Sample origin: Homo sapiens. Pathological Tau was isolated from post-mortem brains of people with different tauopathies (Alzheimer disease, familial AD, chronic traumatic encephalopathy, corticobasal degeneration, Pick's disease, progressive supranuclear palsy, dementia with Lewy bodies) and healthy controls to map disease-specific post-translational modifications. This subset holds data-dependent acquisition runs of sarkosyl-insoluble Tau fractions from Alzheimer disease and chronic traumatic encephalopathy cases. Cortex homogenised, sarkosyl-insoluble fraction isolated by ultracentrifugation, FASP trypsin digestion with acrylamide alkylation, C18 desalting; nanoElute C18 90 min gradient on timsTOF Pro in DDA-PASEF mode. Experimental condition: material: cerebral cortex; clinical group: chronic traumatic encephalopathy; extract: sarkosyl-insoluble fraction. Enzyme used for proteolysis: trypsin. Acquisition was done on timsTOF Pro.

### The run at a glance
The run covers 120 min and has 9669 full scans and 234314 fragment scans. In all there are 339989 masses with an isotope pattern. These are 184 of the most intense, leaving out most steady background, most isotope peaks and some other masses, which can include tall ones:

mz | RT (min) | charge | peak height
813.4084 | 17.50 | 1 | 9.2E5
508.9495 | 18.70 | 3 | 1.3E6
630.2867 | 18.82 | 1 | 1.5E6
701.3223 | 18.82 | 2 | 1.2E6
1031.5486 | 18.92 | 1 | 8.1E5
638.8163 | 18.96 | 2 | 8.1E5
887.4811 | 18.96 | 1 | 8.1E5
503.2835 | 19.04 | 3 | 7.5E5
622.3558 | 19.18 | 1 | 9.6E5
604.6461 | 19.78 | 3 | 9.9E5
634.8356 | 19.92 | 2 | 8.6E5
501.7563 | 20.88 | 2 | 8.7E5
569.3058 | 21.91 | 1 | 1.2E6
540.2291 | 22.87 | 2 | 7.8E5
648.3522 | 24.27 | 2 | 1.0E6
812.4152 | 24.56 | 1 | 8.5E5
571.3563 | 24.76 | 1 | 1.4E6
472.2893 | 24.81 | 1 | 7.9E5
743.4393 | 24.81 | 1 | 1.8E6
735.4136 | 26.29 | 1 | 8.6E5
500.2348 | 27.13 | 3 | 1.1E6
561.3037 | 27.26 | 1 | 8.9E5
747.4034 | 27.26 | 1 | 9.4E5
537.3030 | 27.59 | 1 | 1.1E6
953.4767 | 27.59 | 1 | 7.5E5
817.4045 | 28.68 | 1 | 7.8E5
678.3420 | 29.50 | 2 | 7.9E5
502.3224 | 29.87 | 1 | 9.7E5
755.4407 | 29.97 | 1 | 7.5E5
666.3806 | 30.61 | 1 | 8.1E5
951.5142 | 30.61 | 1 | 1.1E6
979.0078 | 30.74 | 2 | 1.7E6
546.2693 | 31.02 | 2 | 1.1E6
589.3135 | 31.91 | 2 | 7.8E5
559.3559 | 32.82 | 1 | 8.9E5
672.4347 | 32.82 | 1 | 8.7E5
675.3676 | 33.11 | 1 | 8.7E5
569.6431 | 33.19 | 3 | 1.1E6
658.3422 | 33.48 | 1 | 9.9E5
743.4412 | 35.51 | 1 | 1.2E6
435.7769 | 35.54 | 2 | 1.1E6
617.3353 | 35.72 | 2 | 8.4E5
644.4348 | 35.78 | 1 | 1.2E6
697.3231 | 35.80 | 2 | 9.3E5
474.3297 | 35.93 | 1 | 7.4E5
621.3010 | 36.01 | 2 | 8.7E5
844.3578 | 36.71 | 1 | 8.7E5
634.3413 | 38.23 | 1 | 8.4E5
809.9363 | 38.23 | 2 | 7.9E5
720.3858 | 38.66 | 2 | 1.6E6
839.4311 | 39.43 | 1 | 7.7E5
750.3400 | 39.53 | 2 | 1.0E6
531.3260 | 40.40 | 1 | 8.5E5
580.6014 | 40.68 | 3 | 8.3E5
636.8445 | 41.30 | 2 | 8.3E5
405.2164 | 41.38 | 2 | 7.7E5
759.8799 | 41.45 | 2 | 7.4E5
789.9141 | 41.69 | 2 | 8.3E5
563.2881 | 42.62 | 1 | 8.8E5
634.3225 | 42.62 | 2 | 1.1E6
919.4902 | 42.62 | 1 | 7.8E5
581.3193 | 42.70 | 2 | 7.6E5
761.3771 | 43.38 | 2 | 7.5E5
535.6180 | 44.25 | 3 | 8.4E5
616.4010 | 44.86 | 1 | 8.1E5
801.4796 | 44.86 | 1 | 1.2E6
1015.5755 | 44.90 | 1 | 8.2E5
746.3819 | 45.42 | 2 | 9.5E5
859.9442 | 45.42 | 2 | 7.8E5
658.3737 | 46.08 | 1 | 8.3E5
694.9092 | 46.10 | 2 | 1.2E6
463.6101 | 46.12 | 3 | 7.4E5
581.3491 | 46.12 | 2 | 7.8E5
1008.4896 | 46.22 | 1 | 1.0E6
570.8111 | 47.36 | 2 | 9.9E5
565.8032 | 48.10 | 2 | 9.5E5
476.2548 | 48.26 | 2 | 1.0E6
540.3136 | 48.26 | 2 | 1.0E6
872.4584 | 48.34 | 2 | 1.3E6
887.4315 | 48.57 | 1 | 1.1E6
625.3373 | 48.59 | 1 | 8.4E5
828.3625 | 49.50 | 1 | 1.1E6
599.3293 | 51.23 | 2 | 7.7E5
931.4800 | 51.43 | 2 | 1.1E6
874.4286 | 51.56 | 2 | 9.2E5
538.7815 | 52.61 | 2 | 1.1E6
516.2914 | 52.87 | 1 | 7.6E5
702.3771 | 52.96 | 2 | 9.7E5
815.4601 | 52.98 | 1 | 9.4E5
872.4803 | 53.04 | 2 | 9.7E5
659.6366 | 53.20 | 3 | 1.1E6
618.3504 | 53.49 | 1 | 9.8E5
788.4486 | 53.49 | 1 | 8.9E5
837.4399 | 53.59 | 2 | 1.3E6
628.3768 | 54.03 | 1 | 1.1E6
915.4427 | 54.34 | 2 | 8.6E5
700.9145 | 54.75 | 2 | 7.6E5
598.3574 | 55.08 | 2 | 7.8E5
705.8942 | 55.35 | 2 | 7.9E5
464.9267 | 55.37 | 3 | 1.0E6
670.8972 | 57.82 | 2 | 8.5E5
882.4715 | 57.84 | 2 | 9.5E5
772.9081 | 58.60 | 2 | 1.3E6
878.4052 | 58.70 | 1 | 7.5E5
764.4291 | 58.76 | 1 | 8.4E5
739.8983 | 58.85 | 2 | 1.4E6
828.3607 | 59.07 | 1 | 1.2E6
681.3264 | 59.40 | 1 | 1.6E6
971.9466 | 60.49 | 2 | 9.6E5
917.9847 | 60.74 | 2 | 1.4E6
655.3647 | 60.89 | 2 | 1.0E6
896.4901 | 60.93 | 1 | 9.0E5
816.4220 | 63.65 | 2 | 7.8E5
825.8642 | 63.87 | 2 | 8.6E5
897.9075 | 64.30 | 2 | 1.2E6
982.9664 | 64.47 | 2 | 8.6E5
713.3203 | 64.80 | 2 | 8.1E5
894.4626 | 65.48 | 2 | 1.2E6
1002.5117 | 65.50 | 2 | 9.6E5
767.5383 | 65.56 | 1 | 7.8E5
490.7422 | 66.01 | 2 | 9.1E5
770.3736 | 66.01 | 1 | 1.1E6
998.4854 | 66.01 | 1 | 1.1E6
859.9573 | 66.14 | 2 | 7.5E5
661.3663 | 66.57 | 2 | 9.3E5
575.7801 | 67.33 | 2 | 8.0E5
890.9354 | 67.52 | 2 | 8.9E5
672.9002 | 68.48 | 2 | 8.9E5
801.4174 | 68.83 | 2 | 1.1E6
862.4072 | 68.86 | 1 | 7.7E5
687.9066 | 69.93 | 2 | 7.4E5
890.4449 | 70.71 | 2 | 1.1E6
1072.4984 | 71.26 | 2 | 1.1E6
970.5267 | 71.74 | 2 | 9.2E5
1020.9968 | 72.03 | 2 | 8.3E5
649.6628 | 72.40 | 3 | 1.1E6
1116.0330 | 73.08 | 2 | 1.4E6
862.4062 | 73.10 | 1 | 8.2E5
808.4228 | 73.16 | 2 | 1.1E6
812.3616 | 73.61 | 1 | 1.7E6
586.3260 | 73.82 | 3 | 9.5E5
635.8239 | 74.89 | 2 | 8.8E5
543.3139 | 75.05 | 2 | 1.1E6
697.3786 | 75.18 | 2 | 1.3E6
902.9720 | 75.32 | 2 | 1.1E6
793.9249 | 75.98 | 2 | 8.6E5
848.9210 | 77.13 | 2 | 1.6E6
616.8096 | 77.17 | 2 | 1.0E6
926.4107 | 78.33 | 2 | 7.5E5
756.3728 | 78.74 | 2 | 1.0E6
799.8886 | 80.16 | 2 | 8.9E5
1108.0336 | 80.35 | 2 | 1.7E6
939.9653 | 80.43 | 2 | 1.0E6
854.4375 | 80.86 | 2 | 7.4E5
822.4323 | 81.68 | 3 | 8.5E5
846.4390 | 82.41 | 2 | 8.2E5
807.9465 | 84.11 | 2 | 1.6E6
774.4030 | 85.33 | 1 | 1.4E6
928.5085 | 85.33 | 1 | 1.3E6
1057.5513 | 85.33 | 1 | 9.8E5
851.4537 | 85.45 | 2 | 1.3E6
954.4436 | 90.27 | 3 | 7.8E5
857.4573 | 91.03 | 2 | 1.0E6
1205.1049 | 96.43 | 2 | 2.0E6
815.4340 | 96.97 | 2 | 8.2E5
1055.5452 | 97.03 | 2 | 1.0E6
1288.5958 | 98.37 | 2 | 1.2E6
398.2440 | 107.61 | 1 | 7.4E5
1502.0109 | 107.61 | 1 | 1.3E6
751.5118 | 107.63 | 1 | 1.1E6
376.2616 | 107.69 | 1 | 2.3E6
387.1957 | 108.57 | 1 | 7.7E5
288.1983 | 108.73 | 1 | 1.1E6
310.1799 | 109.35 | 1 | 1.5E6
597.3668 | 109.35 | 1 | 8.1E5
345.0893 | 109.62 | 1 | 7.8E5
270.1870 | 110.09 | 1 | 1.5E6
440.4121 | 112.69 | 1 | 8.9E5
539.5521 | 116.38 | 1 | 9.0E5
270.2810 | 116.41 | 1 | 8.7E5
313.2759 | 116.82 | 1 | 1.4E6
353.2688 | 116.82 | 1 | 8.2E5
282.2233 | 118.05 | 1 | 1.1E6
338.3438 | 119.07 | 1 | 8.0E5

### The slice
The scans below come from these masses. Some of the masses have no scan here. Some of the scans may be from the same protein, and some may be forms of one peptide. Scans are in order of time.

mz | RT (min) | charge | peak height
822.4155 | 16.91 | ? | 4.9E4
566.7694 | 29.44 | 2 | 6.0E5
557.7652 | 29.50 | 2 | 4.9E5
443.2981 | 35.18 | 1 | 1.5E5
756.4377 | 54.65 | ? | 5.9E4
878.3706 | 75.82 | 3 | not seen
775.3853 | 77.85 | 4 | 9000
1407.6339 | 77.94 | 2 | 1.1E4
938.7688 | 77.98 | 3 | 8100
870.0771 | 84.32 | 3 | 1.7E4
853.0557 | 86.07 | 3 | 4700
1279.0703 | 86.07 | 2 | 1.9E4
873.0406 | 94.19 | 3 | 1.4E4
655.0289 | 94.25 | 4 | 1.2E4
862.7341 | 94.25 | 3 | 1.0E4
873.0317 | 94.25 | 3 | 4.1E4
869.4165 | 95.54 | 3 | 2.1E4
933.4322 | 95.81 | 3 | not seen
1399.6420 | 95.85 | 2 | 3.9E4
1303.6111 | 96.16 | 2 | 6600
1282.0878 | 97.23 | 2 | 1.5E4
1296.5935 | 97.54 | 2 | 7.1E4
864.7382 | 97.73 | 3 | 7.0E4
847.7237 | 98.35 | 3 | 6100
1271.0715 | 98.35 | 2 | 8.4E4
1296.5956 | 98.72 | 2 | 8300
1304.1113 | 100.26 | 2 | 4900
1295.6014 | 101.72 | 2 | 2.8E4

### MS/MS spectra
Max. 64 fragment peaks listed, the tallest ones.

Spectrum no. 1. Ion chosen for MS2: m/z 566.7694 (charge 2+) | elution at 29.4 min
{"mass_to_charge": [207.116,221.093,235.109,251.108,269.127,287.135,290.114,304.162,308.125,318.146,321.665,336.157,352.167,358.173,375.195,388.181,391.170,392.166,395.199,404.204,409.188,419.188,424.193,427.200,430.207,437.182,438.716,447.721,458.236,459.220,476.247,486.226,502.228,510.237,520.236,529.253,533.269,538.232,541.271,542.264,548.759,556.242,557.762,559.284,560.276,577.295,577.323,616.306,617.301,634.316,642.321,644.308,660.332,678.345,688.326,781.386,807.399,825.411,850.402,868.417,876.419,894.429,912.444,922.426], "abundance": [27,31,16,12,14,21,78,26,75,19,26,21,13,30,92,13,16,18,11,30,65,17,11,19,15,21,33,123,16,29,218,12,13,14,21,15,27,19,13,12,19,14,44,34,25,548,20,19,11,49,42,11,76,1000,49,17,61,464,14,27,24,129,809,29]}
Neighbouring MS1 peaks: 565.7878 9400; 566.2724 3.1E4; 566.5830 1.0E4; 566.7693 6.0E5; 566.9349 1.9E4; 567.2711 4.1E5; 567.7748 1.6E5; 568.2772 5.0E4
Interpretation: GYSFTTTAER
ID confidence: 0.99
Source protein: Actin, cytoplasmic 2 (ACTG1, P63261) (or a close relative)
Ion assignments: 221.09 is b_2; 235.11 is internal-SF; 287.14 is y_2-NH3; 290.11 is b_3-H2O; 304.16 is y_2; 308.13 is b_3; 318.15 is internal-SFT-H2O; 336.16 is internal-SFT; 358.17 is y_3-NH3; 375.20 is y_3; 404.20 is y_7-H2O(2+); 437.18 is b_4-H2O; 447.72 is y_8-H2O(2+); 458.24 is y_4-H2O; 459.22 is y_4-NH3; 476.25 is y_4; 529.25 is y_9-H2O(2+); 538.23 is b_5-H2O; 556.24 is b_5; 557.76 is precursor-H2O(2+); 559.28 is y_5-H2O; 577.30 is y_5; 660.33 is y_6-H2O; 678.35 is y_6; 807.40 is y_7-H2O; 825.41 is y_7; 894.43 is y_8-H2O; 912.44 is y_8

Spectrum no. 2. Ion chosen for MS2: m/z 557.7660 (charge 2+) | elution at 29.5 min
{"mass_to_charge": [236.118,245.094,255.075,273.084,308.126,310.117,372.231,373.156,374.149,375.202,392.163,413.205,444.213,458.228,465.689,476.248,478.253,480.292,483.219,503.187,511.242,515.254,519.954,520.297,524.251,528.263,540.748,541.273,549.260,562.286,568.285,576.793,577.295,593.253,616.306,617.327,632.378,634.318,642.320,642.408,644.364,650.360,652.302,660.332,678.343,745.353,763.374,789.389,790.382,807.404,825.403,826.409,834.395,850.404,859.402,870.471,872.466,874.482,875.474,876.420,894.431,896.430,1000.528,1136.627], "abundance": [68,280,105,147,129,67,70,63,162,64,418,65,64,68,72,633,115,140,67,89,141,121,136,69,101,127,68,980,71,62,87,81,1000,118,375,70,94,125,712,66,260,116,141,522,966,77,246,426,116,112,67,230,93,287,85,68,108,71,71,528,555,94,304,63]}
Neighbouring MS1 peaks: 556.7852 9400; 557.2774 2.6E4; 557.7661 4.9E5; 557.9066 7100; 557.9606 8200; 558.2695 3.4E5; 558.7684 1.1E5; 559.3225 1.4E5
Interpretation: no peptide assigned

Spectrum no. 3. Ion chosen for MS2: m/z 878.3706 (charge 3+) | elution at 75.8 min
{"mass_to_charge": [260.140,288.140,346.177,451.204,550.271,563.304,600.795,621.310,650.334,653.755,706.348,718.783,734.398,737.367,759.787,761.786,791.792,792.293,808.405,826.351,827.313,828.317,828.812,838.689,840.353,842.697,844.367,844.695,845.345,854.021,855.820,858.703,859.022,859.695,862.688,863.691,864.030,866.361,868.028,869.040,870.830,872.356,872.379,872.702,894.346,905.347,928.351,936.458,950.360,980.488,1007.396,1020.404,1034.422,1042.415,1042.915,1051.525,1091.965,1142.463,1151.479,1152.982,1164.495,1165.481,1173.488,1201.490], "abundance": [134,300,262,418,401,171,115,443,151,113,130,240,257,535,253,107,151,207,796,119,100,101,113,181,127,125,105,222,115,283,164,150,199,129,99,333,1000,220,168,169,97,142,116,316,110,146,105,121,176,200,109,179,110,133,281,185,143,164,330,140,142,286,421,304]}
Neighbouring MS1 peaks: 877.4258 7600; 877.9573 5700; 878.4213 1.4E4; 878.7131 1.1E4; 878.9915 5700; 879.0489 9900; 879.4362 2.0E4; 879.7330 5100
Interpretation: LC[Propionamide]YVALDFEQEM[Oxidation]ATAASSSSLEK plus an iron(III) ion in place of three protons (+52.911 Da), site not determined
ID confidence: 0.90
Source protein: Actin, cytoplasmic 2 (ACTG1, P63261) (or a close relative)
Ion assignments: 260.14 is a_2; 288.14 is b_2; 451.20 is b_3; 550.27 is b_4; 563.30 is y_5; 621.31 is b_5; 650.33 is y_6; 734.40 is b_6; 737.37 is y_7; 808.41 is y_8; 872.36 is precursor-H2O(3+); 872.70 is precursor-NH3(3+); 950.36 is y_17(2+); 980.49 is y_10; 1042.42 is y_19(2+); 1042.92 is y_19(2+)+i; 1051.53 is y_11; 1091.97 is y_20(2+); 1164.50 is y_21-H2O(2+); 1173.49 is y_21(2+)

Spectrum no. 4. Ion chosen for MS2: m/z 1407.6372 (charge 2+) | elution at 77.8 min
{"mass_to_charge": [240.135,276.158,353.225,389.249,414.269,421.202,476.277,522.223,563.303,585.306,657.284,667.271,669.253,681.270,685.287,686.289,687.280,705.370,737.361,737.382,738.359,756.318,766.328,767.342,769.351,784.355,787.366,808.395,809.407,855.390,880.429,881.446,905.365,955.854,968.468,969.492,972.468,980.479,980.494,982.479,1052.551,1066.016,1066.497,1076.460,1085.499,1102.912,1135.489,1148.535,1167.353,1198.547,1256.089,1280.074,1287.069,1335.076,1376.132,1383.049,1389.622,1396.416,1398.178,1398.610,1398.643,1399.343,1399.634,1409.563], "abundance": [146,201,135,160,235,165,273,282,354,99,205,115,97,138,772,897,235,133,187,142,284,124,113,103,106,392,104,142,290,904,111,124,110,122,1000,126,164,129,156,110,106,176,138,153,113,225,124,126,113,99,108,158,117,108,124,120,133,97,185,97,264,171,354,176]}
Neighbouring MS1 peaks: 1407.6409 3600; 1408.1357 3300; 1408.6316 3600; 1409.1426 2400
Relative to scan 3, this peptide measures about 181.17 Da heavier. The peaks in common include scan 3's y_5, y_7, y_8 and y_10.
Interpretation: EKLC[Trioxidation]YVALDFEQEM[Oxidation]ATAASSSSLEK
ID confidence: 0.90
Source protein: Actin, cytoplasmic 2 (ACTG1, P63261) (or a close relative)
Ion assignments: 240.14 is b_2-H2O; 276.16 is y_2; 353.23 is b_3-H2O; 476.28 is y_4; 522.22 is b_4; 563.30 is y_5; 667.27 is b_5-H2O; 685.29 is b_5; 737.36 is y_7; 767.34 is b_6-NH3; 784.36 is b_6; 808.40 is y_8; 855.39 is b_7; 968.47 is b_8; 980.49 is y_10; 1066.50 is b_9-NH3; 1198.55 is y_12; 1398.64 is precursor-H2O(2+)

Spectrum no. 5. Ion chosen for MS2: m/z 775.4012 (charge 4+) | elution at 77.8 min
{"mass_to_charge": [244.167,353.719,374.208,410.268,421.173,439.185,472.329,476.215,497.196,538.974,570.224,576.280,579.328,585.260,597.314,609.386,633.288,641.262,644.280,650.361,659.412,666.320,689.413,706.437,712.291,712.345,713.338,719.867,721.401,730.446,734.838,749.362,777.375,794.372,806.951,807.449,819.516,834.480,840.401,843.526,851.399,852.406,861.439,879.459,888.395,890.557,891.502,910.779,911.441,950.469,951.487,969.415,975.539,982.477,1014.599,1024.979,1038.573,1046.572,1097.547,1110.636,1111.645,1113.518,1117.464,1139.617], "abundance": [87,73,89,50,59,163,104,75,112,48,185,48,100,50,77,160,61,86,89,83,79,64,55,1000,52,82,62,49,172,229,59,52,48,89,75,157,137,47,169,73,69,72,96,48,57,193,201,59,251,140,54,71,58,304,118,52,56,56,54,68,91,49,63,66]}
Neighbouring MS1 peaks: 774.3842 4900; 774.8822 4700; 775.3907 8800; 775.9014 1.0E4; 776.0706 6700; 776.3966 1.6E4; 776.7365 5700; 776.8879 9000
Interpretation: TGIVM[Oxidation]DSGDGVTHTVPIYEGYALPHAILR
ID confidence: 0.90
Source protein: Actin, cytoplasmic 2 (ACTG1, P63261) (or a close relative)
Ion assignments: 244.17 is a_3; 353.72 is y_6(2+); 374.21 is internal-PIY; 410.27 is y_7(2+); 421.17 is internal-EGYA; 472.33 is y_4; 609.39 is y_5; 633.29 is b_6; 689.41 is y_6-NH3; 706.44 is y_6; 734.84 is b_15-H2O(2+); 806.95 is y_14(2+); 819.52 is y_7; 890.56 is y_8; 975.54 is y_17(2+); 1110.64 is y_10; 1111.65 is y_10+i

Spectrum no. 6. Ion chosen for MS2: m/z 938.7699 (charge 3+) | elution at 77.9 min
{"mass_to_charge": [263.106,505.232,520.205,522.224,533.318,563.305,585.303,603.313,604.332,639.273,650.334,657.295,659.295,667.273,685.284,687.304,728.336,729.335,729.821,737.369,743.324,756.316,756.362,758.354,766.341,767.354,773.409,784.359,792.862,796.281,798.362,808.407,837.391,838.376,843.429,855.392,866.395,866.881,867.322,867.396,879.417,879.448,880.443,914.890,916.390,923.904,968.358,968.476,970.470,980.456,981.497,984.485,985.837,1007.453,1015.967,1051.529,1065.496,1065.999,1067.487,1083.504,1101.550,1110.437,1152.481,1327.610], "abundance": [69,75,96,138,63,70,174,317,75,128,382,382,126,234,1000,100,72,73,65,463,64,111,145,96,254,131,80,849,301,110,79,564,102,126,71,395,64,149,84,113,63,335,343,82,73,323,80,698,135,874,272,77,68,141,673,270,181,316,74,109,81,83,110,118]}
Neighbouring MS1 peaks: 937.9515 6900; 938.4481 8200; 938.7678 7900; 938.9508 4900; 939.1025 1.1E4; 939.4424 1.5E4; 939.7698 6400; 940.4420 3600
Same neutral mass as scan 4, in a different charge state and at about the same time. The peaks in common include scan 4's b_4, b_5, b_6, b_7, b_8, y_5, y_7 and y_8.
Interpretation: EKLC[Trioxidation]YVALDFEQEM[Oxidation]ATAASSSSLEK
ID confidence: 0.50
Source protein: Actin, cytoplasmic 2 (ACTG1, P63261) (or a close relative), if the peptide is right
Ion assignments: 505.23 is internal-LDFE; 520.21 is internal-DFEQ; 522.22 is b_4; 563.31 is y_5; 650.33 is y_6; 657.30 is a_5; 667.27 is b_5-H2O; 685.28 is b_5; 728.34 is y_14(2+); 737.37 is y_7; 756.36 is a_6; 766.34 is b_6-H2O; 784.36 is b_6; 792.86 is y_15(2+); 808.41 is y_8; 837.39 is b_7-H2O; 838.38 is b_7-NH3; 855.39 is b_7; 866.40 is y_16(2+); 879.45 is y_9; 914.89 is y_17-H2O(2+); 923.90 is y_17(2+); 968.48 is b_8; 980.46 is y_18(2+); 1007.45 is y_19-NH3(2+); 1015.97 is y_19(2+); 1051.53 is y_11; 1065.50 is y_20(2+); 1066.00 is y_20(2+)+i; 1083.50 is b_9; 1327.61 is y_13

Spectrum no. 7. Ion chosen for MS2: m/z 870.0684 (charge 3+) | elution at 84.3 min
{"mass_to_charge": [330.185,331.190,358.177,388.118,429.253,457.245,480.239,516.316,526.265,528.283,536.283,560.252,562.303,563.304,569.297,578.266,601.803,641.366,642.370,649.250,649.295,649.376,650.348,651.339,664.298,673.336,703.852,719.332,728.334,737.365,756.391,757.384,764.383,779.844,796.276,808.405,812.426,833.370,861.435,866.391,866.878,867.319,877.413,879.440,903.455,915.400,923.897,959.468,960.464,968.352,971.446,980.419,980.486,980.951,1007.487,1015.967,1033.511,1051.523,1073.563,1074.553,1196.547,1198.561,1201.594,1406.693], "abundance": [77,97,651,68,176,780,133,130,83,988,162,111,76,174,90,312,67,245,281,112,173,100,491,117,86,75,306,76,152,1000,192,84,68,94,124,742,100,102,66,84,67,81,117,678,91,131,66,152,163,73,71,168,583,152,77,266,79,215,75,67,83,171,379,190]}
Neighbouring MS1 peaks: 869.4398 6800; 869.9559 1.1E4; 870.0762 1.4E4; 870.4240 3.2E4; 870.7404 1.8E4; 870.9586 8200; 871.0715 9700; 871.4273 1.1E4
Interpretation: [Formyl]-LC[Propionamide]YVALDFEQEM[Oxidation]ATAASSSSLEK
ID confidence: 0.35
Source protein: Actin, cytoplasmic 2 (ACTG1, P63261) (or a close relative), if the peptide is right
Ion assignments: 526.27 is y_11(2+); 560.25 is b_4-H2O; 563.30 is y_5; 578.27 is b_4; 649.30 is b_5; 664.30 is y_13(2+); 719.33 is y_14-H2O(2+); 728.33 is y_14(2+); 737.37 is y_7; 808.41 is y_8; 861.44 is y_9-H2O; 866.39 is y_16(2+); 877.41 is b_7; 879.44 is y_9; 915.40 is y_17-NH3(2+); 923.90 is y_17(2+); 971.45 is y_18-H2O(2+); 980.49 is y_10; 1015.97 is y_19(2+); 1033.51 is y_11-H2O; 1051.52 is y_11; 1198.56 is y_12

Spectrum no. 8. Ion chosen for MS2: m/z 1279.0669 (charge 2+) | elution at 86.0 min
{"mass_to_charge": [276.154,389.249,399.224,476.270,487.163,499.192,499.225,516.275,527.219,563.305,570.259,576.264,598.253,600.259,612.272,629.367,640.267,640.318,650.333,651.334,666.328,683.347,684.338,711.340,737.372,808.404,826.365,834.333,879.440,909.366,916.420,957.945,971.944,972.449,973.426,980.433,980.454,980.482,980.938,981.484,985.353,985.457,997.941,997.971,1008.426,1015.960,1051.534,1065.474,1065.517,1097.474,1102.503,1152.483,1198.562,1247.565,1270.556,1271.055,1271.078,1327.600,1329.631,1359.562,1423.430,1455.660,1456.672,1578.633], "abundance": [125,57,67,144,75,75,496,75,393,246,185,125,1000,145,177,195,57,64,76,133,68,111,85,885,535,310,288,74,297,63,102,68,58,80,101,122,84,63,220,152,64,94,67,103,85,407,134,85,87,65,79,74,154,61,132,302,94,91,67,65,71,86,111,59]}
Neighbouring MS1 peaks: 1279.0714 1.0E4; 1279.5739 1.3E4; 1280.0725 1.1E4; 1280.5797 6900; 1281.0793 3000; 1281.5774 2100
Relative to scan 4, the neutral mass is about 257.14 Da lighter. Shared peaks include that scan's y_2, y_4, y_5, y_7, y_8, y_10 and y_12. Shifted by that mass: scan 4's b_6 to 527.22 (b_4 here), b_7 to 598.25 (b_5 here), b_8 to 711.34 (b_6 here).
Interpretation: LC[Trioxidation]YVALDFEQEM[Oxidation]ATAASSSSLEK
ID confidence: 0.85
Source protein: Actin, cytoplasmic 2 (ACTG1, P63261) (or a close relative)
Ion assignments: 276.15 is y_2; 399.22 is internal-VALD; 476.27 is y_4; 527.22 is b_4; 563.31 is y_5; 570.26 is a_5; 598.25 is b_5; 650.33 is y_6; 683.35 is a_6; 711.34 is b_6; 737.37 is y_7; 808.40 is y_8; 826.37 is b_7; 879.44 is y_9; 971.94 is y_18-NH3(2+); 972.45 is y_18-NH3(2+)+i; 973.43 is b_8; 980.45 is y_18(2+); 980.48 is y_10; 1015.96 is y_19(2+); 1051.53 is y_11; 1065.52 is y_20(2+); 1198.56 is y_12; 1270.56 is precursor-NH3(2+); 1271.06 is precursor-NH3(2+)+i; 1327.60 is y_13; 1359.56 is b_11; 1455.66 is y_14; 1456.67 is y_14+i

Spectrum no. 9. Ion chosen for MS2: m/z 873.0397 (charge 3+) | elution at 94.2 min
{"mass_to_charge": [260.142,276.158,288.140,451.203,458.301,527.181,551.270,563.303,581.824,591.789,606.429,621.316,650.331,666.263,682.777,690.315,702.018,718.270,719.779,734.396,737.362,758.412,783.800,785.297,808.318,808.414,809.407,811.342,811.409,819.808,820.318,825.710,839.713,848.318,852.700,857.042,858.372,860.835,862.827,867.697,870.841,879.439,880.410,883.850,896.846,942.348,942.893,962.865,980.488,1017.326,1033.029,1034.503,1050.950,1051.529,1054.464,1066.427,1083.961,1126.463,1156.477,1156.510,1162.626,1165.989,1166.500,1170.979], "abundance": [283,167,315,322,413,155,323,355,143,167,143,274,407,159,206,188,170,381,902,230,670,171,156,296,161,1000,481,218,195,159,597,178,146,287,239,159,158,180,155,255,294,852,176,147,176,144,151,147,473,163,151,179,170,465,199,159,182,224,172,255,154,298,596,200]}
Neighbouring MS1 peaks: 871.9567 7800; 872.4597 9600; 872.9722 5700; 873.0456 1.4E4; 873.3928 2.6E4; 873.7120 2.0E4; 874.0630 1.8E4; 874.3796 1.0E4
Relative to scan 3, this peptide measures about 15.99 Da lighter. Shared peaks include scan 3's b_5, b_6, y_5, y_6, y_7, y_8, y_10 and y_11. Moved by the same mass, divided by the ion's charge: scan 3's y_17(2+) to 942.35, y_20(2+) to 1083.96.
Interpretation: LC[Propionamide]YVALDFEQEMATAASSSSLEK, carrying an iron(III) ion in place of three protons (+52.911 Da) at an undetermined site
ID confidence: 0.90
Source protein: Actin, cytoplasmic 2 (ACTG1, P63261) (or a close relative)
Ion assignments: 260.14 is a_2; 276.16 is y_2; 288.14 is b_2; 451.20 is b_3; 563.30 is y_5; 591.79 is y_12(2+); 621.32 is b_5; 650.33 is y_6; 682.78 is y_13(2+); 734.40 is b_6; 737.36 is y_7; 808.41 is y_8; 879.44 is y_9; 942.35 is y_17(2+); 980.49 is y_10; 1034.50 is y_11-NH3; 1051.53 is y_11; 1083.96 is y_20(2+); 1156.48 is y_21-H2O(2+)

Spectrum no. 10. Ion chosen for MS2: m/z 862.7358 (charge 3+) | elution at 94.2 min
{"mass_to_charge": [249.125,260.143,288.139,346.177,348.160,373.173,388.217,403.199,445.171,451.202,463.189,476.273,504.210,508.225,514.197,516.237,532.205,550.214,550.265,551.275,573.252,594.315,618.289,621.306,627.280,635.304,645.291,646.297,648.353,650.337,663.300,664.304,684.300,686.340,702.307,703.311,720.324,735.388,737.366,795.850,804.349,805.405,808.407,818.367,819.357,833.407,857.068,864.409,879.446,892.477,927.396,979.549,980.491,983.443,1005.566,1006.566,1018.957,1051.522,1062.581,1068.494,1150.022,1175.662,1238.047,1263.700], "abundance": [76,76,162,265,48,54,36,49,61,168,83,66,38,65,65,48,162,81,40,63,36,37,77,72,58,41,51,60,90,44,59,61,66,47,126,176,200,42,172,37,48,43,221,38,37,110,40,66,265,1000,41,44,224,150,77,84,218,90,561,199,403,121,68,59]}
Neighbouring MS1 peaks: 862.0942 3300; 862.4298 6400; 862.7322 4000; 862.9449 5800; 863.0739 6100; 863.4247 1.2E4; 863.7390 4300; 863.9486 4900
Compared with scan 9, this peptide measures about 30.91 Da lighter. The peaks in common include that scan's b_3, b_5, y_6, y_7, y_8, y_9, y_10 and y_11. Shifted by that mass, divided by the ion's charge: that scan's y_20(2+) to 1068.49.
Interpretation: LC[Propionamide]YVALDFEQEMATAASSSSLEK with a sodium ion in place of a proton (+21.982 Da); the site is not settled
ID confidence: 0.90
Source protein: Actin, cytoplasmic 2 (ACTG1, P63261) (or a close relative)
Ion assignments: 260.14 is a_2; 288.14 is b_2; 451.20 is b_3; 476.27 is y_4; 508.23 is internal-C[Propionamide]YVA; 550.27 is b_4; 621.31 is b_5; 650.34 is y_6; 737.37 is y_7; 795.85 is y_15(2+); 808.41 is y_8; 857.07 is precursor-NH3(3+); 879.45 is y_9; 980.49 is y_10; 983.44 is y_18(2+); 1018.96 is y_19(2+); 1051.52 is y_11; 1068.49 is y_20(2+); 1150.02 is y_21(2+)

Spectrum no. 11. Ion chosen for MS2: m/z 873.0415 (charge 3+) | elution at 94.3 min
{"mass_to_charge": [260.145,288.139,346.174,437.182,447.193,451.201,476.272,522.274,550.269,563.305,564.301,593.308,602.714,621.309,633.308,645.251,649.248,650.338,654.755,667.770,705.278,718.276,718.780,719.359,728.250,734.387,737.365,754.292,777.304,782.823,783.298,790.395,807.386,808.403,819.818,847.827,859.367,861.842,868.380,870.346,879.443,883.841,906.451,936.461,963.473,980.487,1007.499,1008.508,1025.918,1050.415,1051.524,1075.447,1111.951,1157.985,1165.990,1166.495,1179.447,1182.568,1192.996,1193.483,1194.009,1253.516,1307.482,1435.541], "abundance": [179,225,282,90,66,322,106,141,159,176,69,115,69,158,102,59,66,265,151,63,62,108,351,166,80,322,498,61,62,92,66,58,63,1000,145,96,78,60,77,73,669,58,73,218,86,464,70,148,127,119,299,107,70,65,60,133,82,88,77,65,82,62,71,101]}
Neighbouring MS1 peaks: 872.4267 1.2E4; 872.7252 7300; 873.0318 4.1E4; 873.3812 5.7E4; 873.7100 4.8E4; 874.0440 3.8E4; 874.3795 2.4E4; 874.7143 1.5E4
Same precursor as scan 9 and at about the same time. A modification may sit on another residue here, which would move the fragments between the two sites. Shared peaks include scan 9's b_6, y_5, y_6, y_7, y_8, y_9, y_10 and y_11.
Interpretation: LC[Propionamide]YVALDFEQEMATAASSSSLEK, carrying an iron(III) ion in place of three protons (+52.911 Da) at an undetermined site
ID confidence: 0.90
Source protein: Actin, cytoplasmic 2 (ACTG1, P63261) (or a close relative)
Ion assignments: 260.15 is a_2; 288.14 is b_2; 437.18 is internal-C[Propionamide]YV; 451.20 is b_3; 476.27 is y_4; 522.27 is a_4; 550.27 is b_4; 563.31 is y_5; 593.31 is a_5; 621.31 is b_5; 633.31 is y_6-NH3; 650.34 is y_6; 719.36 is y_7-H2O; 734.39 is b_6; 737.37 is y_7; 790.40 is y_8-H2O; 808.40 is y_8; 879.44 is y_9; 963.47 is y_10-NH3; 980.49 is y_10; 1025.92 is y_19-NH3(2+); 1051.52 is y_11; 1075.45 is y_20-NH3(2+); 1182.57 is y_12; 1435.54 is b_11

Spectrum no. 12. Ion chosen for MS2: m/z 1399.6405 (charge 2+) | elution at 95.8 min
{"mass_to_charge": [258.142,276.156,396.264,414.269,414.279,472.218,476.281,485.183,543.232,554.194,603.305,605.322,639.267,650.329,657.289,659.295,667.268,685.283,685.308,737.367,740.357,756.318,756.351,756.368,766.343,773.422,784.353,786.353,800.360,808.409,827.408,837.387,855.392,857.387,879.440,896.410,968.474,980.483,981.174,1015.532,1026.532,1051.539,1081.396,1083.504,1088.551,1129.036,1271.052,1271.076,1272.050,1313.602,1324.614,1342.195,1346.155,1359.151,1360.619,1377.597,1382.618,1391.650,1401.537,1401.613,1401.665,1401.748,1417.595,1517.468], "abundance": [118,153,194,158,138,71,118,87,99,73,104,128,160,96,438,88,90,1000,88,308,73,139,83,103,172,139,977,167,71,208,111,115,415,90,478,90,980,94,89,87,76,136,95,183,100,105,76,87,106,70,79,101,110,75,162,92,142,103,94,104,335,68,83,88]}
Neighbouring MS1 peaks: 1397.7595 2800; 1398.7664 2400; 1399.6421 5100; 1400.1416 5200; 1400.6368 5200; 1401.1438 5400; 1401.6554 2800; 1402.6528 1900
Against scan 4, the neutral mass is about 15.99 Da lighter. Recurring here: that scan's b_5, b_6, b_7, b_8, y_2, y_7, y_8 and y_10.
Interpretation: EKLC[Trioxidation]YVALDFEQEMATAASSSSLEK
ID confidence: 0.85
Source protein: Actin, cytoplasmic 2 (ACTG1, P63261) (or a close relative)
Ion assignments: 258.14 is b_2; 276.16 is y_2; 650.33 is y_6; 657.29 is a_5; 667.27 is b_5-H2O; 685.28 is b_5; 737.37 is y_7; 766.34 is b_6-H2O; 784.35 is b_6; 800.36 is b_13-NH3(2+); 808.41 is y_8; 837.39 is b_7-H2O; 855.39 is b_7; 879.44 is y_9; 968.47 is b_8; 980.48 is y_10; 1051.54 is y_11; 1083.50 is b_9; 1271.08 is y_23(2+)

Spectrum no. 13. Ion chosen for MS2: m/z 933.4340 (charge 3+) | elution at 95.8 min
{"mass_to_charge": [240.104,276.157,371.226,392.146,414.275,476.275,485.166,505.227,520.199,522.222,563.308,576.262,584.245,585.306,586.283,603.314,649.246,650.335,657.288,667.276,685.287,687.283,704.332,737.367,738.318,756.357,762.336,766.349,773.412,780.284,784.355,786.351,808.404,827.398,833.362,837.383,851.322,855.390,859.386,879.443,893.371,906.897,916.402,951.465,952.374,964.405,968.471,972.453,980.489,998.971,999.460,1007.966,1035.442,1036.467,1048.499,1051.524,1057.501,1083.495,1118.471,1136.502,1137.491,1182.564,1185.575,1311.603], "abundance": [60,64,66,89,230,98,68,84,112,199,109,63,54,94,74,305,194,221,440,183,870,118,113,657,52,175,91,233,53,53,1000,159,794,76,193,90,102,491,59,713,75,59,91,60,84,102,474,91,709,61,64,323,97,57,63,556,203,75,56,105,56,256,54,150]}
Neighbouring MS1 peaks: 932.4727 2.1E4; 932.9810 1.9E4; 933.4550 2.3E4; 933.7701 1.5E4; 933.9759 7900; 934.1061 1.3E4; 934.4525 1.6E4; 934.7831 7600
The same neutral mass as scan 12, in a different charge state and at about the same time. The peaks in common include that scan's b_9, y_2, y_6, y_7, y_8, y_9, y_10 and y_11.
Interpretation: EKLC[Trioxidation]YVALDFEQEMATAASSSSLEK
ID confidence: 0.85
Source protein: Actin, cytoplasmic 2 (ACTG1, P63261) (or a close relative)
Ion assignments: 276.16 is y_2; 371.23 is b_3; 392.15 is internal-DFE; 476.28 is y_4; 485.17 is internal-C[Trioxidation]YVA; 505.23 is internal-LDFE; 522.22 is b_4; 563.31 is y_5; 650.34 is y_6; 657.29 is a_5; 667.28 is b_5-H2O; 685.29 is b_5; 737.37 is y_7; 756.36 is a_6; 766.35 is b_6-H2O; 784.36 is b_6; 808.40 is y_8; 827.40 is a_7; 837.38 is b_7-H2O; 855.39 is b_7; 879.44 is y_9; 906.90 is y_17-H2O(2+); 968.47 is b_8; 972.45 is y_18(2+); 980.49 is y_10; 998.97 is y_19-H2O(2+); 999.46 is y_19-NH3(2+); 1007.97 is y_19(2+); 1048.50 is y_20-H2O(2+); 1051.52 is y_11; 1057.50 is y_20(2+); 1083.50 is b_9; 1182.56 is y_12; 1311.60 is y_13

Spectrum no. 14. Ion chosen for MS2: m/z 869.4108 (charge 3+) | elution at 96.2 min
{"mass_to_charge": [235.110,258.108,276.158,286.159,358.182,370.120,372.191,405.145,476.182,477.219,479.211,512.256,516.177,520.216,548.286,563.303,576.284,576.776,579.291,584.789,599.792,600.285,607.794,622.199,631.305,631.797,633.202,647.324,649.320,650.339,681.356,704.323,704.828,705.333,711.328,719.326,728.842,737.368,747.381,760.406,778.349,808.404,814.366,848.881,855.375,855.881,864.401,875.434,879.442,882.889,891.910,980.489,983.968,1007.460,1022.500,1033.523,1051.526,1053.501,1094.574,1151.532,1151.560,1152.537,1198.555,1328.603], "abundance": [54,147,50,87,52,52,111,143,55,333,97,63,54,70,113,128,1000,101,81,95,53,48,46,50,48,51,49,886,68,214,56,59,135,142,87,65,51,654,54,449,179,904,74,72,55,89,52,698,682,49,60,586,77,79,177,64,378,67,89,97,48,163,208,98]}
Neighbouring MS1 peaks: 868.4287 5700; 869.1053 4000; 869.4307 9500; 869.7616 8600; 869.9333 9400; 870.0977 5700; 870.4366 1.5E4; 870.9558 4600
Compared with scan 3, this peptide measures about 26.88 Da lighter. The peaks in common include scan 3's y_5, y_6, y_7, y_8, y_10 and y_11.
Interpretation: [Delta:H(2)C(2)]-LC[Propionamide]YVALDFEQEM[Oxidation]ATAASSSSLEK
ID confidence: 0.90
Source protein: Actin, cytoplasmic 2 (ACTG1, P63261) (or a close relative)
Ion assignments: 258.11 is internal-EQ; 276.16 is y_2; 286.16 is a_2; 405.15 is internal-QEM[Oxidation]; 476.18 is internal-QEM[Oxidation]A; 477.22 is b_3; 548.29 is a_4; 563.30 is y_5; 576.28 is b_4; 647.32 is b_5; 650.34 is y_6; 719.33 is y_14-H2O(2+); 737.37 is y_7; 760.41 is b_6; 808.40 is y_8; 875.43 is b_7; 879.44 is y_9; 980.49 is y_10; 1007.46 is y_19-NH3(2+); 1022.50 is b_8; 1033.52 is y_11-H2O; 1051.53 is y_11; 1198.56 is y_12

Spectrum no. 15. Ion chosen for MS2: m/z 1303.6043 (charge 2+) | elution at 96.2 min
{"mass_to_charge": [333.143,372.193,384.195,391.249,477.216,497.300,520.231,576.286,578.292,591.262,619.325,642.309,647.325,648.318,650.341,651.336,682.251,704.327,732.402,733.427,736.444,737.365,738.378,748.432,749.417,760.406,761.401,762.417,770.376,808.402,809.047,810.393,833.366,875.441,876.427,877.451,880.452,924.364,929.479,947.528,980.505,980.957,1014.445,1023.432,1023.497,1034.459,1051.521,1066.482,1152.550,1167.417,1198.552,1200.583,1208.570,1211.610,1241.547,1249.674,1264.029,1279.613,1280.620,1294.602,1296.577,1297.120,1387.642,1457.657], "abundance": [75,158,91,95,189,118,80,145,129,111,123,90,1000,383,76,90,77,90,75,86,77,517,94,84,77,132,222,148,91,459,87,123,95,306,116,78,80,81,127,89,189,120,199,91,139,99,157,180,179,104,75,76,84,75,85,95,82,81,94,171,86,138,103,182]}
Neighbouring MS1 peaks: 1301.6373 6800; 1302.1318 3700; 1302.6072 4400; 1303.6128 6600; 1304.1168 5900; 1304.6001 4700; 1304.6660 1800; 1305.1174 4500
Same neutral mass as scan 14, at another charge and at about the same time. Shared peaks include scan 14's b_6, b_7, y_6, y_7, y_8, y_10, y_11 and y_12.
Interpretation: [Delta:H(2)C(2)]-LC[Propionamide]YVALDFEQEM[Oxidation]ATAASSSSLEK
ID confidence: 0.90
Source protein: Actin, cytoplasmic 2 (ACTG1, P63261) (or a close relative)
Ion assignments: 333.14 is internal-ASSS; 477.22 is b_3; 576.29 is b_4; 591.26 is y_12-NH3(2+); 619.33 is a_5; 647.33 is b_5; 650.34 is y_6; 737.37 is y_7; 760.41 is b_6; 808.40 is y_8; 875.44 is b_7; 980.51 is y_10; 1051.52 is y_11; 1198.55 is y_12; 1279.61 is b_10; 1280.62 is b_10+i; 1294.60 is precursor-H2O(2+)

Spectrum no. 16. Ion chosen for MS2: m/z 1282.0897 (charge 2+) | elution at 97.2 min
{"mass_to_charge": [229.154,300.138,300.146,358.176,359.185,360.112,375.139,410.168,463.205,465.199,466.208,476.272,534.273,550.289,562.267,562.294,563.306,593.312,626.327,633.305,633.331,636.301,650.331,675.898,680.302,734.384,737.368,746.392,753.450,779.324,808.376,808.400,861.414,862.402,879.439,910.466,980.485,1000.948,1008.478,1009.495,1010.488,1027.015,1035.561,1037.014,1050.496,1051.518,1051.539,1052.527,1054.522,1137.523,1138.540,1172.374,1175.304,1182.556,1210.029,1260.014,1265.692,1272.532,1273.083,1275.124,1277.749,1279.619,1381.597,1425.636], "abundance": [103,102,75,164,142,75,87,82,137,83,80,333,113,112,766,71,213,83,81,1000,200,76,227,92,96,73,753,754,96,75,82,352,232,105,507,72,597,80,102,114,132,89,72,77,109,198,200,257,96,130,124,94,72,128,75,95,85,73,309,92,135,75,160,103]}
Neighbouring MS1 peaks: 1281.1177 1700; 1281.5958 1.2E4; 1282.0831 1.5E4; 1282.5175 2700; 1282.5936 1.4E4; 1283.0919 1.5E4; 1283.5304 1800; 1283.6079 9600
Interpretation: LC[Propionamide]YVALDFEQ[Ammonia-loss]EM[Oxidation]ATAASSSSLEK
ID confidence: 0.35
Source protein: Actin, cytoplasmic 2 (ACTG1, P63261) (or a close relative), if the peptide is right
Ion assignments: 476.27 is y_4; 563.31 is y_5; 633.31 is y_6-NH3; 650.33 is y_6; 734.38 is b_6; 737.37 is y_7; 808.40 is y_8; 861.41 is y_9-H2O; 862.40 is y_9-NH3; 879.44 is y_9; 980.49 is y_10; 1051.52 is y_11; 1052.53 is y_11+i; 1138.54 is y_21(2+); 1273.08 is precursor-H2O(2+)

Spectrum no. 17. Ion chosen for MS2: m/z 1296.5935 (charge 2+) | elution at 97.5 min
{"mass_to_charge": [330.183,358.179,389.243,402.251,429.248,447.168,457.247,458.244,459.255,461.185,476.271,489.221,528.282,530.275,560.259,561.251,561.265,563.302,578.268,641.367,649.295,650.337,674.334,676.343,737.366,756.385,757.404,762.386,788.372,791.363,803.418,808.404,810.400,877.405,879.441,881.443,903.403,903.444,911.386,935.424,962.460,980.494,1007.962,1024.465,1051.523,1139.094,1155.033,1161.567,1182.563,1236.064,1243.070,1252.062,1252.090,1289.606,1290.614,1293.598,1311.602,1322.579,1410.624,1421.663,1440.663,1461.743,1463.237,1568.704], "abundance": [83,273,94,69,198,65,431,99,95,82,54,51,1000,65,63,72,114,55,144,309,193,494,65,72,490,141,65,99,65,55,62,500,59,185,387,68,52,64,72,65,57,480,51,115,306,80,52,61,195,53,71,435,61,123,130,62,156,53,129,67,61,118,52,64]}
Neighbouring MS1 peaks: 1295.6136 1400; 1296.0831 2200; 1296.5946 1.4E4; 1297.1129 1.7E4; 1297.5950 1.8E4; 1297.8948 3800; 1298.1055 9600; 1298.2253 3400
Against scan 10, this peptide measures about 5.99 Da heavier. Recurring here: scan 10's y_4, y_6, y_7, y_8, y_9, y_10 and y_11.
Interpretation: [Formyl]-LC[Propionamide]YVALDFEQEMATAASSSSLEK
ID confidence: 0.80
Source protein: Actin, cytoplasmic 2 (ACTG1, P63261) (or a close relative), if the peptide is right
Ion assignments: 389.24 is y_3; 461.19 is b_3-H2O; 476.27 is y_4; 560.26 is b_4-H2O; 563.30 is y_5; 578.27 is b_4; 649.30 is b_5; 650.34 is y_6; 737.37 is y_7; 762.39 is b_6; 791.36 is y_8-NH3; 808.40 is y_8; 877.41 is b_7; 879.44 is y_9; 962.46 is y_10-H2O; 980.49 is y_10; 1007.96 is y_19(2+); 1024.47 is b_8; 1051.52 is y_11; 1182.56 is y_12; 1293.60 is y_13-H2O; 1311.60 is y_13; 1410.62 is b_11; 1421.66 is y_14-H2O; 1568.70 is y_15

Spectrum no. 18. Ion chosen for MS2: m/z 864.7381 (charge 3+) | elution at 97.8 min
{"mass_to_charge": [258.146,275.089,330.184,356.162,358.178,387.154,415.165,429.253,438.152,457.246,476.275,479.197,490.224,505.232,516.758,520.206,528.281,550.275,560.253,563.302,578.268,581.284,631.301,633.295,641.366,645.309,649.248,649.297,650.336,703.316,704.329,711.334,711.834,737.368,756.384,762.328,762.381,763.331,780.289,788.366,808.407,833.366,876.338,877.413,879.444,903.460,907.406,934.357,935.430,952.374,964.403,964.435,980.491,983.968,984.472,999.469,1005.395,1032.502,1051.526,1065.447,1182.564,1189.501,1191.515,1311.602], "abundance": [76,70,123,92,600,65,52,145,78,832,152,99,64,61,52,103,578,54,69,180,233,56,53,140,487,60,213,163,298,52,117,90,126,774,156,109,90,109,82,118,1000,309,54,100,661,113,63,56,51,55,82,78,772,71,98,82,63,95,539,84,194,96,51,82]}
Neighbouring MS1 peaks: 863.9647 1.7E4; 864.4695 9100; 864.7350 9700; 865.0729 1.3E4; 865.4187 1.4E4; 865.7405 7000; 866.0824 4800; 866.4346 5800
Against scan 10, this peptide measures about 6.01 Da heavier. The peaks in common include that scan's y_4, y_6, y_7, y_8, y_9, y_10 and y_11.
Interpretation: [Formyl]-LC[Propionamide]YVALDFEQEMATAASSSSLEK
ID confidence: 0.65
Source protein: Actin, cytoplasmic 2 (ACTG1, P63261) (or a close relative), if the peptide is right
Ion assignments: 258.15 is y_2-H2O; 387.15 is internal-EQE; 476.28 is y_4; 479.20 is b_3; 505.23 is internal-LDFE; 520.21 is internal-DFEQ; 560.25 is b_4-H2O; 563.30 is y_5; 578.27 is b_4; 631.30 is b_5-H2O; 649.30 is b_5; 650.34 is y_6; 711.33 is y_14-H2O(2+); 711.83 is y_14-NH3(2+); 737.37 is y_7; 762.38 is b_6; 808.41 is y_8; 877.41 is b_7; 879.44 is y_9; 907.41 is y_17-NH3(2+); 980.49 is y_10; 999.47 is y_19-NH3(2+); 1051.53 is y_11; 1182.56 is y_12; 1311.60 is y_13

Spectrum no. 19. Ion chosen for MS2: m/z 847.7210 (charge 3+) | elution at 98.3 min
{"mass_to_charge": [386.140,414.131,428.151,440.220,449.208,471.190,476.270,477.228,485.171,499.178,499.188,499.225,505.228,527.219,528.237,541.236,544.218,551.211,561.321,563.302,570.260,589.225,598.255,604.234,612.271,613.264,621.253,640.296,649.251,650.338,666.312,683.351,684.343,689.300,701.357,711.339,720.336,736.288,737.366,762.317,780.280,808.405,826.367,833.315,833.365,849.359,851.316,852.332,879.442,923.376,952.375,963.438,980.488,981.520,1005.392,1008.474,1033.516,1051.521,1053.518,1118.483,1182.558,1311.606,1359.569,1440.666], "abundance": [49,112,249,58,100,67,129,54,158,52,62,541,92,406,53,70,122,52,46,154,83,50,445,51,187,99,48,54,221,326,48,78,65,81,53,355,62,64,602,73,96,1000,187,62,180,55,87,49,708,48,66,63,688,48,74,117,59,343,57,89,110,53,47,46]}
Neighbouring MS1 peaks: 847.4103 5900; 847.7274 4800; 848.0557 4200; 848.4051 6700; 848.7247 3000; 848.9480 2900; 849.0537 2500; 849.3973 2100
Compared with scan 8, this peptide measures about 15.98 Da lighter. Recurring here: that scan's y_4, y_5, y_6, y_7, y_8, y_9, y_10 and y_11. Moved by the same mass: that scan's y_12 to 1182.56, y_13 to 1311.61.
Interpretation: LC[Trioxidation]YVALDFEQEMATAASSSSLEK
ID confidence: 0.85
Source protein: Actin, cytoplasmic 2 (ACTG1, P63261) (or a close relative)
Ion assignments: 414.13 is internal-C[Trioxidation]YV; 428.15 is b_3; 440.22 is y_9(2+); 476.27 is y_4; 485.17 is internal-C[Trioxidation]YVA; 499.23 is a_4; 505.23 is internal-LDFE; 527.22 is b_4; 563.30 is y_5; 570.26 is a_5; 598.26 is b_5; 650.34 is y_6; 711.34 is b_6; 720.34 is y_14(2+); 737.37 is y_7; 808.41 is y_8; 826.37 is b_7; 879.44 is y_9; 963.44 is y_18-H2O(2+); 980.49 is y_10; 1033.52 is y_11-H2O; 1051.52 is y_11; 1182.56 is y_12; 1311.61 is y_13; 1359.57 is b_11

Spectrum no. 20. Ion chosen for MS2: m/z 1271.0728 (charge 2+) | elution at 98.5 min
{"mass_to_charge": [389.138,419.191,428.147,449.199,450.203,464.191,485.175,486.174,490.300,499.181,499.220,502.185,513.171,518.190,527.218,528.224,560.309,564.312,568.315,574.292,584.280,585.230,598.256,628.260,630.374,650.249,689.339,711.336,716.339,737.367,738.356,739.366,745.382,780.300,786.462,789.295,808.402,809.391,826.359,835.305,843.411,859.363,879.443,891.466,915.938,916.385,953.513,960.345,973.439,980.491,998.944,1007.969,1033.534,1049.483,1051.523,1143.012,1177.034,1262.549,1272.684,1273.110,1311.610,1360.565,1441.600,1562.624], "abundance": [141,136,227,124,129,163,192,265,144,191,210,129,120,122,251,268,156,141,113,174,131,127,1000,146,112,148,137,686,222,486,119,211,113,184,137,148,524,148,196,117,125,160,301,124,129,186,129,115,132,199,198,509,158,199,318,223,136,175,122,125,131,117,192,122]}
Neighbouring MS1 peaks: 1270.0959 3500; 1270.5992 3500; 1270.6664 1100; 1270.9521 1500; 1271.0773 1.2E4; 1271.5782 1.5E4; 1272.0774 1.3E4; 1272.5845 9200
The same neutral mass as scan 19, in a different charge state and at about the same time. The peaks in common include that scan's b_6, b_7, y_7, y_8, y_9, y_10, y_11 and y_13.
Interpretation: LC[Trioxidation]YVALDFEQEMATAASSSSLEK
ID confidence: 0.85
Source protein: Actin, cytoplasmic 2 (ACTG1, P63261) (or a close relative)
Ion assignments: 428.15 is b_3; 499.22 is a_4; 518.19 is internal-EQEM; 527.22 is b_4; 598.26 is b_5; 711.34 is b_6; 737.37 is y_7; 808.40 is y_8; 826.36 is b_7; 879.44 is y_9; 973.44 is b_8; 980.49 is y_10; 998.94 is y_19-H2O(2+); 1007.97 is y_19(2+); 1033.53 is y_11-H2O; 1051.52 is y_11; 1262.55 is precursor-NH3(2+); 1311.61 is y_13

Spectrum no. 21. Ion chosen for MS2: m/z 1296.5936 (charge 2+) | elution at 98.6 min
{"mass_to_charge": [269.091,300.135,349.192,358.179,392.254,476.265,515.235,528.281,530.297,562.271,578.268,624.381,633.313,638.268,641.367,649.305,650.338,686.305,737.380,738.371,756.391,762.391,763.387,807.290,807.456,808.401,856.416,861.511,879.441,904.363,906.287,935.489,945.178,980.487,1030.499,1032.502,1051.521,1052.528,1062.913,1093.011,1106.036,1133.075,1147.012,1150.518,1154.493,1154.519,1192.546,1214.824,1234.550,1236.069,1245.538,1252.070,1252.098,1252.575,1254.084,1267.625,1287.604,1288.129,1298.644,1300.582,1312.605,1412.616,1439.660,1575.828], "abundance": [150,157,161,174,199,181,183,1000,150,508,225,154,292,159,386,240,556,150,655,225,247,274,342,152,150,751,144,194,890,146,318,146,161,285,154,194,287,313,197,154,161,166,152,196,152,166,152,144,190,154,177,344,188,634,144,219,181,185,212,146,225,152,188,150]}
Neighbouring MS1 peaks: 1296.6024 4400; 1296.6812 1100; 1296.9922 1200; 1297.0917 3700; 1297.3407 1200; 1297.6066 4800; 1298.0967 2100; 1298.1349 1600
Relative to scan 10, the neutral mass is about 5.99 Da heavier. Recurring here: that scan's y_4, y_6, y_7, y_8, y_9, y_10 and y_11.
Interpretation: [Formyl]-LC[Propionamide]YVALDFEQEMATAASSSSLEK
ID confidence: 0.70
Source protein: Actin, cytoplasmic 2 (ACTG1, P63261) (or a close relative), if the peptide is right
Ion assignments: 476.27 is y_4; 578.27 is b_4; 633.31 is y_6-NH3; 649.31 is b_5; 650.34 is y_6; 737.38 is y_7; 762.39 is b_6; 808.40 is y_8; 879.44 is y_9; 980.49 is y_10; 1051.52 is y_11; 1052.53 is y_11+i; 1287.60 is precursor-H2O(2+); 1439.66 is y_14

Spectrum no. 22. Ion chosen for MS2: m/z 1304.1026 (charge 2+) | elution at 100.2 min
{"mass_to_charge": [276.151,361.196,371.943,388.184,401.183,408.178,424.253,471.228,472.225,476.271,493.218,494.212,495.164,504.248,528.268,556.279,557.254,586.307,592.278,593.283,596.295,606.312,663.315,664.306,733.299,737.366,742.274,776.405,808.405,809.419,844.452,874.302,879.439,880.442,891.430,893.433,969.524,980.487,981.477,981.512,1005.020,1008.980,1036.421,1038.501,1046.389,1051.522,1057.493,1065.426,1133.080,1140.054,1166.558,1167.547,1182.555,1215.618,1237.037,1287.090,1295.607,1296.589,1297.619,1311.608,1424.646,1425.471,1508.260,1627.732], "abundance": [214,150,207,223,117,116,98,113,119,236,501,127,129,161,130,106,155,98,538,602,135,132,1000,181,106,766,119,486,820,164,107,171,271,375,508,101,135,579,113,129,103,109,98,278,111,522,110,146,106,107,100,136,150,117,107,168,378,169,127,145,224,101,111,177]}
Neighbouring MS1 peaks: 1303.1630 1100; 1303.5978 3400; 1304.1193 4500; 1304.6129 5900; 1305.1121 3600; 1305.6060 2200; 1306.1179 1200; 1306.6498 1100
Relative to scan 9, the neutral mass is about 9.91 Da lighter. Shared peaks include scan 9's y_2, y_7, y_8, y_9, y_10 and y_11.
Interpretation: [Carbamyl]-LC[Propionamide]YVALDFEQEMATAASSSSLEK
ID confidence: 0.85
Source protein: Actin, cytoplasmic 2 (ACTG1, P63261) (or a close relative)
Ion assignments: 276.15 is y_2; 476.27 is y_4; 494.21 is b_3; 593.28 is b_4; 664.31 is b_5; 737.37 is y_7; 808.41 is y_8; 879.44 is y_9; 980.49 is y_10; 1051.52 is y_11; 1057.49 is y_20(2+); 1182.56 is y_12; 1296.59 is b_10; 1311.61 is y_13; 1627.73 is b_13

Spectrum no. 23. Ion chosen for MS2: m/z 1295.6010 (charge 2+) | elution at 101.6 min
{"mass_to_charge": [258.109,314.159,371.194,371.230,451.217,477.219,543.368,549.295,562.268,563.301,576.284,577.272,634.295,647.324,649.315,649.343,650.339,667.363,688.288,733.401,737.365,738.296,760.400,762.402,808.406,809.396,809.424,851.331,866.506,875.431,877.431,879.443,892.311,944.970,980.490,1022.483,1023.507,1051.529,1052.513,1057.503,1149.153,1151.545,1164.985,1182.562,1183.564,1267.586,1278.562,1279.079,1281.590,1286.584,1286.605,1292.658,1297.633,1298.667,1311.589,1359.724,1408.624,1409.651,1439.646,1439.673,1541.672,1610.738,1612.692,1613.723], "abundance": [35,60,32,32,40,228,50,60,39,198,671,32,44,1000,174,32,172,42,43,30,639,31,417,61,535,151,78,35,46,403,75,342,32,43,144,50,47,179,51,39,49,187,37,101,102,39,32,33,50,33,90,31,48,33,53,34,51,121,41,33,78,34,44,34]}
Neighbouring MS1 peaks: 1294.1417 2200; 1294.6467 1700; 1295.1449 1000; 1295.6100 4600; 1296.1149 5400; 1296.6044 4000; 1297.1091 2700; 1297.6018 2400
Relative to scan 15, the neutral mass is about 16.01 Da lighter. Shared peaks include that scan's b_5, b_6, b_7, y_6, y_7, y_8, y_10 and y_11. Shifted by that mass: that scan's y_12 to 1182.56.
Interpretation: [Delta:H(2)C(2)]-LC[Propionamide]YVALDFEQEMATAASSSSLEK
ID confidence: 0.90
Source protein: Actin, cytoplasmic 2 (ACTG1, P63261) (or a close relative)
Ion assignments: 258.11 is internal-EQ; 314.16 is b_2; 371.23 is y_3-H2O; 477.22 is b_3; 563.30 is y_5; 576.28 is b_4; 647.32 is b_5; 650.34 is y_6; 737.37 is y_7; 760.40 is b_6; 808.41 is y_8; 875.43 is b_7; 879.44 is y_9; 980.49 is y_10; 1022.48 is b_8; 1051.53 is y_11; 1057.50 is y_20(2+); 1151.55 is b_9; 1182.56 is y_12; 1183.56 is y_12+i; 1286.61 is precursor-H2O(2+); 1311.59 is y_13; 1408.62 is b_11; 1439.67 is y_14; 1610.74 is b_13

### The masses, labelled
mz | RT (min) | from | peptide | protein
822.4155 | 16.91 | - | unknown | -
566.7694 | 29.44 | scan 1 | GYSFTTTAER | ACTG1 (or a close relative)
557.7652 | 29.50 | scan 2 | unknown | -
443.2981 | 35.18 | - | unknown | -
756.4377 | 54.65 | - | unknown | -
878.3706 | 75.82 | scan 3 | LC[Propionamide]YVALDFEQEM[Oxidation]ATAASSSSLEK plus an iron(III) ion in place of three protons (+52.911 Da), site not determined | ACTG1 (or a close relative)
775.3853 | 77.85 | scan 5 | TGIVM[Oxidation]DSGDGVTHTVPIYEGYALPHAILR | ACTG1 (or a close relative)
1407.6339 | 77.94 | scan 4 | EKLC[Trioxidation]YVALDFEQEM[Oxidation]ATAASSSSLEK | ACTG1 (or a close relative)
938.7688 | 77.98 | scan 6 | EKLC[Trioxidation]YVALDFEQEM[Oxidation]ATAASSSSLEK (uncertain) | ACTG1 (or a close relative), if the peptide is right
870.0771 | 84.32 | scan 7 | [Formyl]-LC[Propionamide]YVALDFEQEM[Oxidation]ATAASSSSLEK (only a guess) | ACTG1 (or a close relative), if the peptide is right
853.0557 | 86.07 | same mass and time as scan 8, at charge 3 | LC[Trioxidation]YVALDFEQEM[Oxidation]ATAASSSSLEK | ACTG1 (or a close relative)
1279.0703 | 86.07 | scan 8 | LC[Trioxidation]YVALDFEQEM[Oxidation]ATAASSSSLEK | ACTG1 (or a close relative)
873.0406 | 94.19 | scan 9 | LC[Propionamide]YVALDFEQEMATAASSSSLEK, carrying an iron(III) ion in place of three protons (+52.911 Da) at an undetermined site | ACTG1 (or a close relative)
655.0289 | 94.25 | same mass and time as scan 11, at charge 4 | LC[Propionamide]YVALDFEQEMATAASSSSLEK with an iron(III) ion in place of three protons (+52.911 Da); the site is not settled | ACTG1 (or a close relative)
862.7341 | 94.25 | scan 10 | LC[Propionamide]YVALDFEQEMATAASSSSLEK and a sodium ion in place of a proton (+21.982 Da), position not fixed by the fragments | ACTG1 (or a close relative)
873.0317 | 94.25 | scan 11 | LC[Propionamide]YVALDFEQEMATAASSSSLEK with an iron(III) ion in place of three protons (+52.911 Da) (unlocalised) | ACTG1 (or a close relative)
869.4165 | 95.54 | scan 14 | [Delta:H(2)C(2)]-LC[Propionamide]YVALDFEQEM[Oxidation]ATAASSSSLEK | ACTG1 (or a close relative)
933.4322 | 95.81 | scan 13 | EKLC[Trioxidation]YVALDFEQEMATAASSSSLEK | ACTG1 (or a close relative)
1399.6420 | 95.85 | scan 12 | EKLC[Trioxidation]YVALDFEQEMATAASSSSLEK | ACTG1 (or a close relative)
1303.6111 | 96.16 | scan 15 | [Delta:H(2)C(2)]-LC[Propionamide]YVALDFEQEM[Oxidation]ATAASSSSLEK | ACTG1 (or a close relative)
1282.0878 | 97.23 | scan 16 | LC[Propionamide]YVALDFEQ[Ammonia-loss]EM[Oxidation]ATAASSSSLEK (only a guess) | ACTG1 (or a close relative), if the peptide is right
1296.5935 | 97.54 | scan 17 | [Formyl]-LC[Propionamide]YVALDFEQEMATAASSSSLEK (uncertain) | ACTG1 (or a close relative), if the peptide is right
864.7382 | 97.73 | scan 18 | [Formyl]-LC[Propionamide]YVALDFEQEMATAASSSSLEK (uncertain) | ACTG1 (or a close relative), if the peptide is right
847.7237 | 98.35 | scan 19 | LC[Trioxidation]YVALDFEQEMATAASSSSLEK | ACTG1 (or a close relative)
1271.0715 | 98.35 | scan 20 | LC[Trioxidation]YVALDFEQEMATAASSSSLEK | ACTG1 (or a close relative)
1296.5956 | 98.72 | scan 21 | [Formyl]-LC[Propionamide]YVALDFEQEMATAASSSSLEK (uncertain) | ACTG1 (or a close relative), if the peptide is right
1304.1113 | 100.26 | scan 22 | [Carbamyl]-LC[Propionamide]YVALDFEQEMATAASSSSLEK | ACTG1 (or a close relative)
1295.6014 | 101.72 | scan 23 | [Delta:H(2)C(2)]-LC[Propionamide]YVALDFEQEMATAASSSSLEK | ACTG1 (or a close relative)

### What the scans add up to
- Scans 1, 3, 4, 5, 8, 9, 10, 11, 12, 13, 14, 15, 19, 20, 22 and 23: 4 peptides of Actin, cytoplasmic 2 (ACTG1, P63261). These scans cover residues 149-177, 197-206 and 214-238 of its 375 residues. Each could also come from a close relative. Scans 6, 7, 16, 17, 18 and 21 may belong here too.